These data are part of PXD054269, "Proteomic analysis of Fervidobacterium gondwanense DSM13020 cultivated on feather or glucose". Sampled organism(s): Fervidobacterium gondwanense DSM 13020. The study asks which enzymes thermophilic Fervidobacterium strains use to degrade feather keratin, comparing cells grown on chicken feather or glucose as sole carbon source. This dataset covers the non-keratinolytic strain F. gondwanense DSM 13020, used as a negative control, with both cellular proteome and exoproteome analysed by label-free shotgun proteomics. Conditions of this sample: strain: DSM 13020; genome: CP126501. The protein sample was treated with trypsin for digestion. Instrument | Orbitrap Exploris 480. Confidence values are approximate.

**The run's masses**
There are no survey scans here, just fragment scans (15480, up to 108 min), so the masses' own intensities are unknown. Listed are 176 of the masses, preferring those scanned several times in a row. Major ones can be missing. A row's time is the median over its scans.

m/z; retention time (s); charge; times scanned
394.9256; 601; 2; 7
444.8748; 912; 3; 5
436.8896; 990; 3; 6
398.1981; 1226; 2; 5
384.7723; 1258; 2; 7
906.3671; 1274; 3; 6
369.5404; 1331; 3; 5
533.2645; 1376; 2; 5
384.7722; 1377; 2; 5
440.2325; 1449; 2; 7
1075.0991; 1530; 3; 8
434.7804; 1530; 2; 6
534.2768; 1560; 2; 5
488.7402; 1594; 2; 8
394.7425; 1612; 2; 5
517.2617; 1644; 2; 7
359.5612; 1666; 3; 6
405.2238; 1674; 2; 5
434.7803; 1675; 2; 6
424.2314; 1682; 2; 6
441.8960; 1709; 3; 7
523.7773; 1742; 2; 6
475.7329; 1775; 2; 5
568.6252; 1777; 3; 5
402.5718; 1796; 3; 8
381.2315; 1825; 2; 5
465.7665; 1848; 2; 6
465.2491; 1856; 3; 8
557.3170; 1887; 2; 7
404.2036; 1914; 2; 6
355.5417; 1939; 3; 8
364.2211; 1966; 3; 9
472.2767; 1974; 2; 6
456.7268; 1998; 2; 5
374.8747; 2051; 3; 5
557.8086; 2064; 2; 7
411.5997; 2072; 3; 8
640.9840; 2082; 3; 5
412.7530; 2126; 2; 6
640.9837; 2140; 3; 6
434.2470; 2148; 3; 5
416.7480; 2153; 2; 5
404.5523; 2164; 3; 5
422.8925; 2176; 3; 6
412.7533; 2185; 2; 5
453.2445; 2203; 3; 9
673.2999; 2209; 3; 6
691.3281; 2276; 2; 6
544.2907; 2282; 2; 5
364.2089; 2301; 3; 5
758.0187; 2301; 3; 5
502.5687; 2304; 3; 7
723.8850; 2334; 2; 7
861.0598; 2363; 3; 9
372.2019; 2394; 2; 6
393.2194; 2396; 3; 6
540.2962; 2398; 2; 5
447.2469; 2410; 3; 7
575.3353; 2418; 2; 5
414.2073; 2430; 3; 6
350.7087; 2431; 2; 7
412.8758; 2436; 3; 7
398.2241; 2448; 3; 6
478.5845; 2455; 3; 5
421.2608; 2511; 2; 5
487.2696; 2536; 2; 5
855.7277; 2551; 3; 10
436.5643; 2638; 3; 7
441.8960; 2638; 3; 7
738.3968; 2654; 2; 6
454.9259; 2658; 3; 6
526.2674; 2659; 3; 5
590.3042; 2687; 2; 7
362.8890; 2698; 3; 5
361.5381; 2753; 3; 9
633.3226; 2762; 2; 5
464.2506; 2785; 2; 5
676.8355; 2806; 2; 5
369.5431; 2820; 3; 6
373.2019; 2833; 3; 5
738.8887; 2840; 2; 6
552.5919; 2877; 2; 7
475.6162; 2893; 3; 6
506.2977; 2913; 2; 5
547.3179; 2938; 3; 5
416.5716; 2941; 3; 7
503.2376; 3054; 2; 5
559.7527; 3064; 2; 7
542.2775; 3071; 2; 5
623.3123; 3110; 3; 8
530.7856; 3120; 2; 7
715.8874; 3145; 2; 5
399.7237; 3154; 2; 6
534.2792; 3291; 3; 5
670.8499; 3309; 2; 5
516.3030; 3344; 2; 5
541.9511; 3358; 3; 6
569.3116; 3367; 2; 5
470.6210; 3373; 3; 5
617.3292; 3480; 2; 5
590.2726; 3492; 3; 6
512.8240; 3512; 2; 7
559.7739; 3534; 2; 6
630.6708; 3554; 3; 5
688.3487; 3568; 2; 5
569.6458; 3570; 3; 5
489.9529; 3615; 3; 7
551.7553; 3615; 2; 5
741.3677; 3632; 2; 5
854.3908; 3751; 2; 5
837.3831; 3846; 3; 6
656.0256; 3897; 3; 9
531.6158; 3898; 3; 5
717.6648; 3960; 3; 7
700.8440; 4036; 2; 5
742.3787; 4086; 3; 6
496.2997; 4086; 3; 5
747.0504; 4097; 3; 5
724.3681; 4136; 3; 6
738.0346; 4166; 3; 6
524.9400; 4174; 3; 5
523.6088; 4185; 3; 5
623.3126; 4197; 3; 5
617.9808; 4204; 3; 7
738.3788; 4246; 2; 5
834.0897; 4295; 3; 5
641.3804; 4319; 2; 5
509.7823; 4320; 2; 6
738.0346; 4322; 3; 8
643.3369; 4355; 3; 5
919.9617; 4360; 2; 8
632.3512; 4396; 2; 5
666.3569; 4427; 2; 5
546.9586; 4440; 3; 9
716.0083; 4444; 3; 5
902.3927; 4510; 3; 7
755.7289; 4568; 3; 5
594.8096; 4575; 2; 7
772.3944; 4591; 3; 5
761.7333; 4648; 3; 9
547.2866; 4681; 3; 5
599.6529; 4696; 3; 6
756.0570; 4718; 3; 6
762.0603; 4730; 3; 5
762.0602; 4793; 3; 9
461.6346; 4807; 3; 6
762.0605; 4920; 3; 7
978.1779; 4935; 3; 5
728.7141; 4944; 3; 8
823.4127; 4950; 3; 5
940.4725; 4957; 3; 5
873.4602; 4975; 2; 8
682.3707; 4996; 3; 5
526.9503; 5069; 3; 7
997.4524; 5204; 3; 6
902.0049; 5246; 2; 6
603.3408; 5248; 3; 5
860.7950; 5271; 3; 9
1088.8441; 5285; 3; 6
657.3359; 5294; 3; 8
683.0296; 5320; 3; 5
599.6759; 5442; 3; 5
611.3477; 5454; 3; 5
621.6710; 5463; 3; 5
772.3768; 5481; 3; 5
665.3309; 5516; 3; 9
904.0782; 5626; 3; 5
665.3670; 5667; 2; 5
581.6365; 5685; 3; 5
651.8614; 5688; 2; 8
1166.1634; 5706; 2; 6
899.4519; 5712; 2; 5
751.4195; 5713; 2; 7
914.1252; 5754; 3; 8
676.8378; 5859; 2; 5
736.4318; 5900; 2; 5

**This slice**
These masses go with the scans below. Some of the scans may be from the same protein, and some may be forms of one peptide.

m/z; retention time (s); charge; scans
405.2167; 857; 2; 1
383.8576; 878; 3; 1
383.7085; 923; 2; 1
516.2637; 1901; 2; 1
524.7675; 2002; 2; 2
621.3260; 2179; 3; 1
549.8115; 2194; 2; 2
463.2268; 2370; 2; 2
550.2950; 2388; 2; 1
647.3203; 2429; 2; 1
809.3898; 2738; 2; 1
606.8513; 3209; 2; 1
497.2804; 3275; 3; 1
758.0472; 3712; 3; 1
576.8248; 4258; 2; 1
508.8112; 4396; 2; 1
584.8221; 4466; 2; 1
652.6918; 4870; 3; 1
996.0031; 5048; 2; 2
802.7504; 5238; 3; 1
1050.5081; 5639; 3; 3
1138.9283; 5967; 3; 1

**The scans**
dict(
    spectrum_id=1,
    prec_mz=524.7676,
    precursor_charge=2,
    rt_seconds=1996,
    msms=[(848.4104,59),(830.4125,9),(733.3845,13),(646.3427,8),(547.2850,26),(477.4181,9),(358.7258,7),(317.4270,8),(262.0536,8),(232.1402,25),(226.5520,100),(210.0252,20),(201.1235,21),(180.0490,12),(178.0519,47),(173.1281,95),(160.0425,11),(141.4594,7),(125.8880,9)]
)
Candidate peptides:
  TVDSVLSDGR - 99%
From: dTDP-4-amino-4,6-dideoxygalactose transaminase (SAMN02745226_01755, A0A1M7T9U2)
Matched peaks: 173.1281 is a(2) | 848.4104 is y(8) | 547.2850 is y(5) | 232.1402 is y(2) | 201.1235 is b(2) | 733.3845 is y(7)

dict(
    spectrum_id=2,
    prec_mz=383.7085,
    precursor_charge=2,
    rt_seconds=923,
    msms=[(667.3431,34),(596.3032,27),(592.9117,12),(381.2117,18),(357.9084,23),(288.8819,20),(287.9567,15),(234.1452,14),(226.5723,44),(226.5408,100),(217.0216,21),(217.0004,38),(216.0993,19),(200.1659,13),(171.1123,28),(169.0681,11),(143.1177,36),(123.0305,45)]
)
Candidate peptides:
  VASQFSK - 98%
From: 8-amino-7-ketopelargonate synthase (SAMN02745226_01147, A0A1M7SQR0)
Matched peaks: 143.1177 is a(2) | 667.3431 is y(6) | 171.1123 is b(2) | 596.3032 is y(5) | 381.2117 is y(3) | 234.1452 is y(2)

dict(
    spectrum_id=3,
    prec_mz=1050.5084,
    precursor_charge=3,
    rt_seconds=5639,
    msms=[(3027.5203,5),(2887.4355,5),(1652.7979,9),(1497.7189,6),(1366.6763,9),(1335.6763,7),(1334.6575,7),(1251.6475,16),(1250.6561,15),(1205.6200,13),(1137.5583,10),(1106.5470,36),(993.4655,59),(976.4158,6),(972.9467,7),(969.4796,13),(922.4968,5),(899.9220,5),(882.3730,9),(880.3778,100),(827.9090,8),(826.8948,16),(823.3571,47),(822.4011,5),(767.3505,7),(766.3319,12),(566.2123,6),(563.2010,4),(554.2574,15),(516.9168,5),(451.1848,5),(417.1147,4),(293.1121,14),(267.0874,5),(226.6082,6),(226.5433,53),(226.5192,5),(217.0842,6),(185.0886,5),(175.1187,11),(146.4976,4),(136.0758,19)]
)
Candidate peptides:
  TDINGIAHFPAIDTGEYEVIIGGPDSYER - 99%
From: Serine protease, subtilisin family (SAMN02745226_01890, A0A1M7TDR3)
Matched peaks: 880.3778 is y(8) | 993.4655 is y(9) | 823.3571 is y(7) | 1106.5470 is y(10) | 136.0758 is imm. Y | 826.8948 is b(16)++ | 554.2574 is y(4) | 1250.6561 is b(12) | 293.1121 is int. EY | 969.4796 is b(9) | 1205.6200 is y(11) | 766.3319 is y(6) | 175.1187 is y(1) | 1137.5583 is b(11) | 1652.7979 is b(16) | 1334.6575 is y(12) | 972.9467 is b(18)++ | 1497.7189 is y(13) | 217.0842 is b(2) | 899.9220 is b(17)-NH3++ | 822.4011 is b(8) | 451.1848 is int. TGEY

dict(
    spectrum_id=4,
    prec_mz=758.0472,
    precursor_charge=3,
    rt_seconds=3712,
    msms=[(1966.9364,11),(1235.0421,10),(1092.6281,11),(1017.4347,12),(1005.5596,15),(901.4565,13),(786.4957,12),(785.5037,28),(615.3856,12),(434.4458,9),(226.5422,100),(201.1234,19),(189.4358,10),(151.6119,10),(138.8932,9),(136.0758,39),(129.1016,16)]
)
Candidate peptides:
  DIDKPGFDEYSGYGLVNVKR - 60%
From: Serine protease, subtilisin family (SAMN02745226_01890, A0A1M7TDR3), if the peptide is right
Matched peaks: 136.0758 is imm. Y | 785.5037 is y(7) | 201.1234 is a(2) | 615.3856 is y(5) | 1017.4347 is b(9) | 1092.6281 is y(10)

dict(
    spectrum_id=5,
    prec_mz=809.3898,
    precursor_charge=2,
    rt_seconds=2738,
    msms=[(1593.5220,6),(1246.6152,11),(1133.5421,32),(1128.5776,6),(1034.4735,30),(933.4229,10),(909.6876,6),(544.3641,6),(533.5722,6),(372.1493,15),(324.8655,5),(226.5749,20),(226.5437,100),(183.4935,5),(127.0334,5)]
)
Candidate peptides:
  GDAGAIVTNDDTLAER - 90%
From: dTDP-4-amino-4,6-dideoxygalactose transaminase (SAMN02745226_01755, A0A1M7T9U2)
Matched peaks: 1133.5421 is y(10) | 1034.4735 is y(9) | 372.1493 is b(5) | 1246.6152 is y(11) | 933.4229 is y(8)

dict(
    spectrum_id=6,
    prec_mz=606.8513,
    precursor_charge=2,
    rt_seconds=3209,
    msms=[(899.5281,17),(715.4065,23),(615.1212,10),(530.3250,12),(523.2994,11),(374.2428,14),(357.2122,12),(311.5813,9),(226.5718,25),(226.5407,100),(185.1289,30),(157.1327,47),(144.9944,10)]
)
Candidate peptides:
  ALEAINAGVNLK - 90%
From: Beta-glucosidase (SAMN02745226_00189, A0A1M7RUV2)
Matched peaks: 157.1327 is a(2) | 185.1289 is b(2) | 715.4065 is y(7) | 899.5281 is y(9) | 374.2428 is y(3) | 530.3250 is y(5) | 357.2122 is y(3)-NH3

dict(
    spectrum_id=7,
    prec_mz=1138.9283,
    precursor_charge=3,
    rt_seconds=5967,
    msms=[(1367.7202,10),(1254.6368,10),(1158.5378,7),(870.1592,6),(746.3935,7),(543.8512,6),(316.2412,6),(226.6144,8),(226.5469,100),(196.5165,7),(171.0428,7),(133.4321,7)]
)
Candidate peptides:
  LKNELPTLESEEISFGFLIGTSLYTDIATGR - 60%
From: FecR family protein (SAMN02745226_00216, A0A1M7RVH0), if the peptide is right
Matched peaks: 1254.6368 is b(11) | 1367.7202 is y(13)

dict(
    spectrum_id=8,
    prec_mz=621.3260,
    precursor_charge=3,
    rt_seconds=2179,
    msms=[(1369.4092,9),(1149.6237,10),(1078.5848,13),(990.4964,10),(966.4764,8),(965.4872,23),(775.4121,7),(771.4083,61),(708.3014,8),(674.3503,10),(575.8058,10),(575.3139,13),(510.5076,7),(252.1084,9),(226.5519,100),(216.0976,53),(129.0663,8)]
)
Candidate peptides:
  TNVNGGGIALGHPIGASGNR - 90%
From: Acetyl-CoA acetyltransferase (SAMN02745226_00530, A0A1M7S5C8)
Matched peaks: 771.4083 is y(8) | 216.0976 is b(2) | 965.4872 is y(10) | 575.3139 is y(12)++ | 1078.5848 is y(11) | 674.3503 is y(7) | 1149.6237 is y(12) | 129.0663 is int. GA

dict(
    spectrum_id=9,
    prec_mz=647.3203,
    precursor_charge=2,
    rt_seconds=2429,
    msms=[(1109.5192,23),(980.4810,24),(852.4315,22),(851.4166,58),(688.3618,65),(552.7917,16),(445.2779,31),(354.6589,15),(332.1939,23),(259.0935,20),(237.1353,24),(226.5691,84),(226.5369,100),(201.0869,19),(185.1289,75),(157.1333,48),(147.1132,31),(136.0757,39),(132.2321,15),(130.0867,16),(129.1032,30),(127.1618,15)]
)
Candidate peptides:
  LAEEYGADLGGAK - 99%
From: Fructose-bisphosphate aldolase (SAMN02745226_01808, A0A1M7TBZ8)
Matched peaks: 185.1289 is b(2) | 688.3618 is y(8) | 851.4166 is y(9) | 157.1333 is a(2) | 136.0757 is imm. Y | 445.2779 is y(5) | 147.1132 is y(1) | 129.1032 is y(1)-H2O | 980.4810 is y(10) | 1109.5192 is y(11) | 332.1939 is y(4) | 259.0935 is int. EE | 201.0869 is int. AE | 130.0867 is y(1)-NH3

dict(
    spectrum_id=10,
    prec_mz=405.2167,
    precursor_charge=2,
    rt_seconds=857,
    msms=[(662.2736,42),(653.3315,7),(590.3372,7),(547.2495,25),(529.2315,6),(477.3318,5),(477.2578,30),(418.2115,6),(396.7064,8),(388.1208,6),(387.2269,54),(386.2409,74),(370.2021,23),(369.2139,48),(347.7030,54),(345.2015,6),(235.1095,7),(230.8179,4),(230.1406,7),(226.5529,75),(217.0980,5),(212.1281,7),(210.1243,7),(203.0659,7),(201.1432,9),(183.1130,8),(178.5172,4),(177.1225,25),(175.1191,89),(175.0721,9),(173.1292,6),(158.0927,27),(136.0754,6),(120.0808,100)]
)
Candidate peptides: none found

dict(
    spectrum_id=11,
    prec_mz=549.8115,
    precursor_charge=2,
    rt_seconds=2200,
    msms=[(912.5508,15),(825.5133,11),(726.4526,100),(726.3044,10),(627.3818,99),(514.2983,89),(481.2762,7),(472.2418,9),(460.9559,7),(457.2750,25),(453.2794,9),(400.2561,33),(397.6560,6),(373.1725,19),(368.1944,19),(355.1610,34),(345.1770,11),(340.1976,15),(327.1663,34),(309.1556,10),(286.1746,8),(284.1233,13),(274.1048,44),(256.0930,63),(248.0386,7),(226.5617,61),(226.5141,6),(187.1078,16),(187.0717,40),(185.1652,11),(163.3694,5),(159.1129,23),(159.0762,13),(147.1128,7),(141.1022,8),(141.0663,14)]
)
Candidate peptides:
  ADSVVIGGPGVK - 99%
From: Serine protease, subtilisin family (SAMN02745226_01890, A0A1M7TDR3)
Matched peaks: 726.4526 is y(8) | 627.3818 is y(7) | 514.2983 is y(6) | 256.0930 is b(3)-H2O | 274.1048 is b(3) | 187.0717 is b(2) | 355.1610 is b(4)-H2O | 400.2561 is y(4) | 457.2750 is y(5) | 159.1129 is int. SV-CO | 373.1725 is b(4) | 187.1078 is int. SV | 912.5508 is y(10) | 159.0762 is a(2) | 825.5133 is y(9) | 345.1770 is a(4) | 472.2418 is b(5) | 286.1746 is y(3)-NH3 | 147.1128 is y(1)

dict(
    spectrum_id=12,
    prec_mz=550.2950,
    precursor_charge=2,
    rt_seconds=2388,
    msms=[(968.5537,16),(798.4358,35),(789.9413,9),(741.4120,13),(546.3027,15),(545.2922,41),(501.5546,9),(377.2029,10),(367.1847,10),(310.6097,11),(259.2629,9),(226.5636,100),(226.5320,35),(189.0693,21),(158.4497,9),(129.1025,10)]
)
Candidate peptides:
  MGIGPVPATEK - 99%
From: Acetyl-CoA acetyltransferase (SAMN02745226_00530, A0A1M7S5C8)
Matched peaks: 545.2922 is y(5) | 798.4358 is y(8) | 189.0693 is b(2) | 741.4120 is y(7) | 377.2029 is y(3) | 129.1025 is y(1)-H2O

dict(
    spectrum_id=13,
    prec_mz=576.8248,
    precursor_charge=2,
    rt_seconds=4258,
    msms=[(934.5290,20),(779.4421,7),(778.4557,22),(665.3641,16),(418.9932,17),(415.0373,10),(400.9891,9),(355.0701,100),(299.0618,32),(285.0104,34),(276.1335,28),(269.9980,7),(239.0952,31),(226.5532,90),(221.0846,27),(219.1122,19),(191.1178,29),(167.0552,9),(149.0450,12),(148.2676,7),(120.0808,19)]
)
Candidate peptides:
  AFGVLGGYIAGK - 90%
From: 8-amino-7-ketopelargonate synthase (SAMN02745226_01147, A0A1M7SQR0)
Matched peaks: 191.1178 is a(2) | 276.1335 is b(3) | 778.4557 is y(8) | 934.5290 is y(10) | 219.1122 is b(2) | 120.0808 is imm. F | 665.3641 is y(7)

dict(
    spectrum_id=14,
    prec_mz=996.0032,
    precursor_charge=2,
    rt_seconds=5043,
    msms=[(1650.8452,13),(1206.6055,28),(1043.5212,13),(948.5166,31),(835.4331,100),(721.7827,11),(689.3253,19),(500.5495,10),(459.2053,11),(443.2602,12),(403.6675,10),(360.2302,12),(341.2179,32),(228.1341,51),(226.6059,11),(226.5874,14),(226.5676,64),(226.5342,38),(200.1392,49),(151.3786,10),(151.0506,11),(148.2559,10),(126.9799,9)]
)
Candidate peptides:
  NLLTDEVEELPYNTNVK - 90%
From: Serine protease, subtilisin family (SAMN02745226_01890, A0A1M7TDR3)
Matched peaks: 835.4331 is y(7) | 228.1341 is b(2) | 200.1392 is a(2) | 341.2179 is b(3) | 948.5166 is y(8) | 1206.6055 is y(10) | 689.3253 is int. PYNTNV | 443.2602 is y(4)-H2O | 360.2302 is y(3)

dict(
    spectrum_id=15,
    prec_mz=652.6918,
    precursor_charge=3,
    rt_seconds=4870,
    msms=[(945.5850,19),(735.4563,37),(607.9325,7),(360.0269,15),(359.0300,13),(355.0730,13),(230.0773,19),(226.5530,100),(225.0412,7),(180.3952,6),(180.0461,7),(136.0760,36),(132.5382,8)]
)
Candidate peptides:
  NDIGTALYYPLPLHLQK - 60%
From: dTDP-4-amino-4,6-dideoxygalactose transaminase (SAMN02745226_01755, A0A1M7T9U2), if the peptide is right
Matched peaks: 735.4563 is y(6) | 136.0760 is imm. Y | 945.5850 is y(8) | 230.0773 is b(2)

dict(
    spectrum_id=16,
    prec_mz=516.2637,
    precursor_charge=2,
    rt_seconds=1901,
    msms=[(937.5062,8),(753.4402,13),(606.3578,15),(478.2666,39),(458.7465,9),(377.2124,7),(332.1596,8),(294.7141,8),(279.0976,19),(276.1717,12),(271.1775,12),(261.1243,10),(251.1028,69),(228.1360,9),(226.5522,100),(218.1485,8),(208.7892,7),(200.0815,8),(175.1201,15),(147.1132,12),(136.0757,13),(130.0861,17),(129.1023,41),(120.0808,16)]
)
Candidate peptides:
  DYFKPYAK - 99%
From: FecR family protein (SAMN02745226_00216, A0A1M7RVH0)
Matched peaks: 251.1028 is a(2) | 129.1023 is y(1)-H2O | 478.2666 is y(4) | 279.0976 is b(2) | 130.0861 is y(1)-NH3 | 120.0808 is imm. F | 606.3578 is y(5) | 753.4402 is y(6) | 136.0757 is imm. Y | 147.1132 is y(1) | 276.1717 is int. FK | 261.1243 is int. PY | 458.7465 is y(7)++ | 218.1485 is y(2) | 332.1596 is int. PYA | 377.2124 is y(6)++

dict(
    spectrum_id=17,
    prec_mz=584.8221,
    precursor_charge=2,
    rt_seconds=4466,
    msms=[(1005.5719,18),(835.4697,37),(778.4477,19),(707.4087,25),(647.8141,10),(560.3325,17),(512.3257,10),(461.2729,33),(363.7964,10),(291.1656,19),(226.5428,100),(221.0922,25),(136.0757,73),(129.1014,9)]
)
Candidate peptides:
  YGLGAFVGLSGK - 99%
From: FecR family protein (SAMN02745226_00216, A0A1M7RVH0)
Matched peaks: 136.0757 is imm. Y | 835.4697 is y(9) | 461.2729 is y(5) | 221.0922 is b(2) | 707.4087 is y(7) | 778.4477 is y(8) | 291.1656 is y(3) | 1005.5719 is y(11) | 560.3325 is y(6) | 129.1014 is y(1)-H2O

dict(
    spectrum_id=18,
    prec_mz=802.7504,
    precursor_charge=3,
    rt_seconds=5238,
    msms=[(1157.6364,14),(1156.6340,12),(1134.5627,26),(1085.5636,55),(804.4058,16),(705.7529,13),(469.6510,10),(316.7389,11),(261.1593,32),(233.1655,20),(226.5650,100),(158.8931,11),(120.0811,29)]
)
Candidate peptides:
  IFVEETGVDFLAPAIGTSHGAFK - 60%
From: Fructose-bisphosphate aldolase (SAMN02745226_01808, A0A1M7TBZ8), if the peptide is right
Matched peaks: 1085.5636 is y(11) | 261.1593 is b(2) | 120.0811 is imm. F | 233.1655 is a(2) | 804.4058 is y(8) | 1157.6364 is y(12) isotope | 1156.6340 is y(12)

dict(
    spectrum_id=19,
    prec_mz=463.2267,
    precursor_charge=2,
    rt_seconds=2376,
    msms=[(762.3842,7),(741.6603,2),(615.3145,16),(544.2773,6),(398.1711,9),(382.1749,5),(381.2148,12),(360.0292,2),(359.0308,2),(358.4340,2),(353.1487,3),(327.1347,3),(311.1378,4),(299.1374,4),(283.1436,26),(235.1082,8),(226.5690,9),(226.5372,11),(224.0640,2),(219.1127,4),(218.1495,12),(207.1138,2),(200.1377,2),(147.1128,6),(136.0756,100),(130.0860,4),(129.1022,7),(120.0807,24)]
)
Candidate peptides:
  YFAYYAK - 99%
From: Serine protease, subtilisin family (SAMN02745226_01890, A0A1M7TDR3)
Matched peaks: 136.0756 is imm. Y | 283.1436 is a(2) | 120.0807 is imm. F | 615.3145 is y(5) | 381.2148 is y(3) | 218.1495 is y(2) | 398.1711 is int. AYY | 235.1082 is int. AY | 129.1022 is y(1)-H2O | 762.3842 is y(6) | 544.2773 is y(4) | 147.1128 is y(1) | 382.1749 is b(3) | 299.1374 is int. YY-CO | 219.1127 is int. FA | 130.0860 is y(1)-NH3 | 311.1378 is b(2) | 327.1347 is int. YY | 207.1138 is int. AY-CO | 200.1377 is y(2)-H2O

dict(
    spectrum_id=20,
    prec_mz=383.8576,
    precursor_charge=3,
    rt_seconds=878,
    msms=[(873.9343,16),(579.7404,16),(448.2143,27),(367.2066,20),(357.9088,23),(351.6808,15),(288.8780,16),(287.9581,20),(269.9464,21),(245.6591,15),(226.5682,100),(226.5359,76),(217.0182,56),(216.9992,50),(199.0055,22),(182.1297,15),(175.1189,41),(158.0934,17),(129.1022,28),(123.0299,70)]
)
Candidate peptides: no peptide assigned

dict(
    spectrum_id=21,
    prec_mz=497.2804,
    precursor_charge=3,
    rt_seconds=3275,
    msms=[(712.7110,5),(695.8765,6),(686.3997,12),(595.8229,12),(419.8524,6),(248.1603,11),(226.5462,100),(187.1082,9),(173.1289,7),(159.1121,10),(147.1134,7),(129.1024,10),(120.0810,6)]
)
Candidate peptides:
  VSLGGFDKPEVLTK - 90%
From: FecR family protein (SAMN02745226_00216, A0A1M7RVH0)
Matched peaks: 595.8229 is y(11)++ | 686.3997 is y(6) | 248.1603 is y(2) | 159.1121 is a(2) | 129.1024 is y(1)-H2O | 187.1082 is b(2) | 147.1134 is y(1) | 695.8765 is y(13)++ | 120.0810 is imm. F

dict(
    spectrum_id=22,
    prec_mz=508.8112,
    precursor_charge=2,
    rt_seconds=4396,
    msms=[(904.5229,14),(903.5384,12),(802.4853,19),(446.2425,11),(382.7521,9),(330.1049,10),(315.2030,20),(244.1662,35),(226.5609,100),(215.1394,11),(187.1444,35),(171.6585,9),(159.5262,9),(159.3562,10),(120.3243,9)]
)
Candidate peptides:
  ITLNFLAPK - 90%
From: FecR family protein (SAMN02745226_00216, A0A1M7RVH0)
Matched peaks: 244.1662 is y(2) | 187.1444 is a(2) | 315.2030 is y(3) | 802.4853 is y(7) | 903.5384 is y(8) | 215.1394 is b(2) | 446.2425 is int. NFLA

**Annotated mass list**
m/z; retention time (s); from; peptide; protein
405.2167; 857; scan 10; unlabelled; -
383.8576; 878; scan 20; unlabelled; -
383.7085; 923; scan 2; VASQFSK; 8-amino-7-ketopelargonate synthase (A0A1M7SQR0)
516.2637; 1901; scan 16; DYFKPYAK; FecR family protein (A0A1M7RVH0)
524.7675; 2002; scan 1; TVDSVLSDGR; dTDP-4-amino-4,6-dideoxygalactose transaminase (A0A1M7T9U2)
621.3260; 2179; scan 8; TNVNGGGIALGHPIGASGNR; Acetyl-CoA acetyltransferase (A0A1M7S5C8)
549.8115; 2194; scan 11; ADSVVIGGPGVK; Serine protease, subtilisin family (A0A1M7TDR3)
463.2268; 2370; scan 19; YFAYYAK; Serine protease, subtilisin family (A0A1M7TDR3)
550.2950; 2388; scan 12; MGIGPVPATEK; Acetyl-CoA acetyltransferase (A0A1M7S5C8)
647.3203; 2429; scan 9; LAEEYGADLGGAK; Fructose-bisphosphate aldolase (A0A1M7TBZ8)
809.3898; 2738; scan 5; GDAGAIVTNDDTLAER; dTDP-4-amino-4,6-dideoxygalactose transaminase (A0A1M7T9U2)
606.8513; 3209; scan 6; ALEAINAGVNLK; Beta-glucosidase (A0A1M7RUV2)
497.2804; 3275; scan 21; VSLGGFDKPEVLTK; FecR family protein (A0A1M7RVH0)
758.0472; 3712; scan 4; DIDKPGFDEYSGYGLVNVKR (uncertain); Serine protease, subtilisin family (A0A1M7TDR3), if the peptide is right
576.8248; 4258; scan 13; AFGVLGGYIAGK; 8-amino-7-ketopelargonate synthase (A0A1M7SQR0)
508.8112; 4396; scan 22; ITLNFLAPK; FecR family protein (A0A1M7RVH0)
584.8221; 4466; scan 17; YGLGAFVGLSGK; FecR family protein (A0A1M7RVH0)
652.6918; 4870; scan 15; NDIGTALYYPLPLHLQK (uncertain); dTDP-4-amino-4,6-dideoxygalactose transaminase (A0A1M7T9U2), if the peptide is right
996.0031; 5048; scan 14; NLLTDEVEELPYNTNVK; Serine protease, subtilisin family (A0A1M7TDR3)
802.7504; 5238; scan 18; IFVEETGVDFLAPAIGTSHGAFK (uncertain); Fructose-bisphosphate aldolase (A0A1M7TBZ8), if the peptide is right
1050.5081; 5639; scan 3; TDINGIAHFPAIDTGEYEVIIGGPDSYER; Serine protease, subtilisin family (A0A1M7TDR3)
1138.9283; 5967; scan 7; LKNELPTLESEEISFGFLIGTSLYTDIATGR (uncertain); FecR family protein (A0A1M7RVH0), if the peptide is right

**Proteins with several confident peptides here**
- Scans 1 and 5: 2 peptides of dTDP-4-amino-4,6-dideoxygalactose transaminase (SAMN02745226_01755, A0A1M7T9U2). These scans cover residues 21-30 and 196-211 of its 376 residues. Scan 15 may belong here too.
- Scans 2 and 13: 2 peptides of 8-amino-7-ketopelargonate synthase (SAMN02745226_01147, A0A1M7SQR0). These scans cover residues 244-255 and 335-341 of its 395 residues.
- Scans 3, 11, 14 and 19: 4 peptides of Serine protease, subtilisin family (SAMN02745226_01890, A0A1M7TDR3). These scans cover residues 367-378, 508-543 and 602-618 of its 695 residues. Scan 4 may belong here too.
- Scans 8 and 12: 2 peptides of Acetyl-CoA acetyltransferase (SAMN02745226_00530, A0A1M7S5C8). These scans cover residues 287-297 and 344-363 of its 400 residues.
- Scans 16, 17, 21 and 22: 4 peptides of FecR family protein (SAMN02745226_00216, A0A1M7RVH0). These scans cover residues 62-75, 83-91, 445-452 and 558-569 of its 722 residues. Scan 7 may belong here too.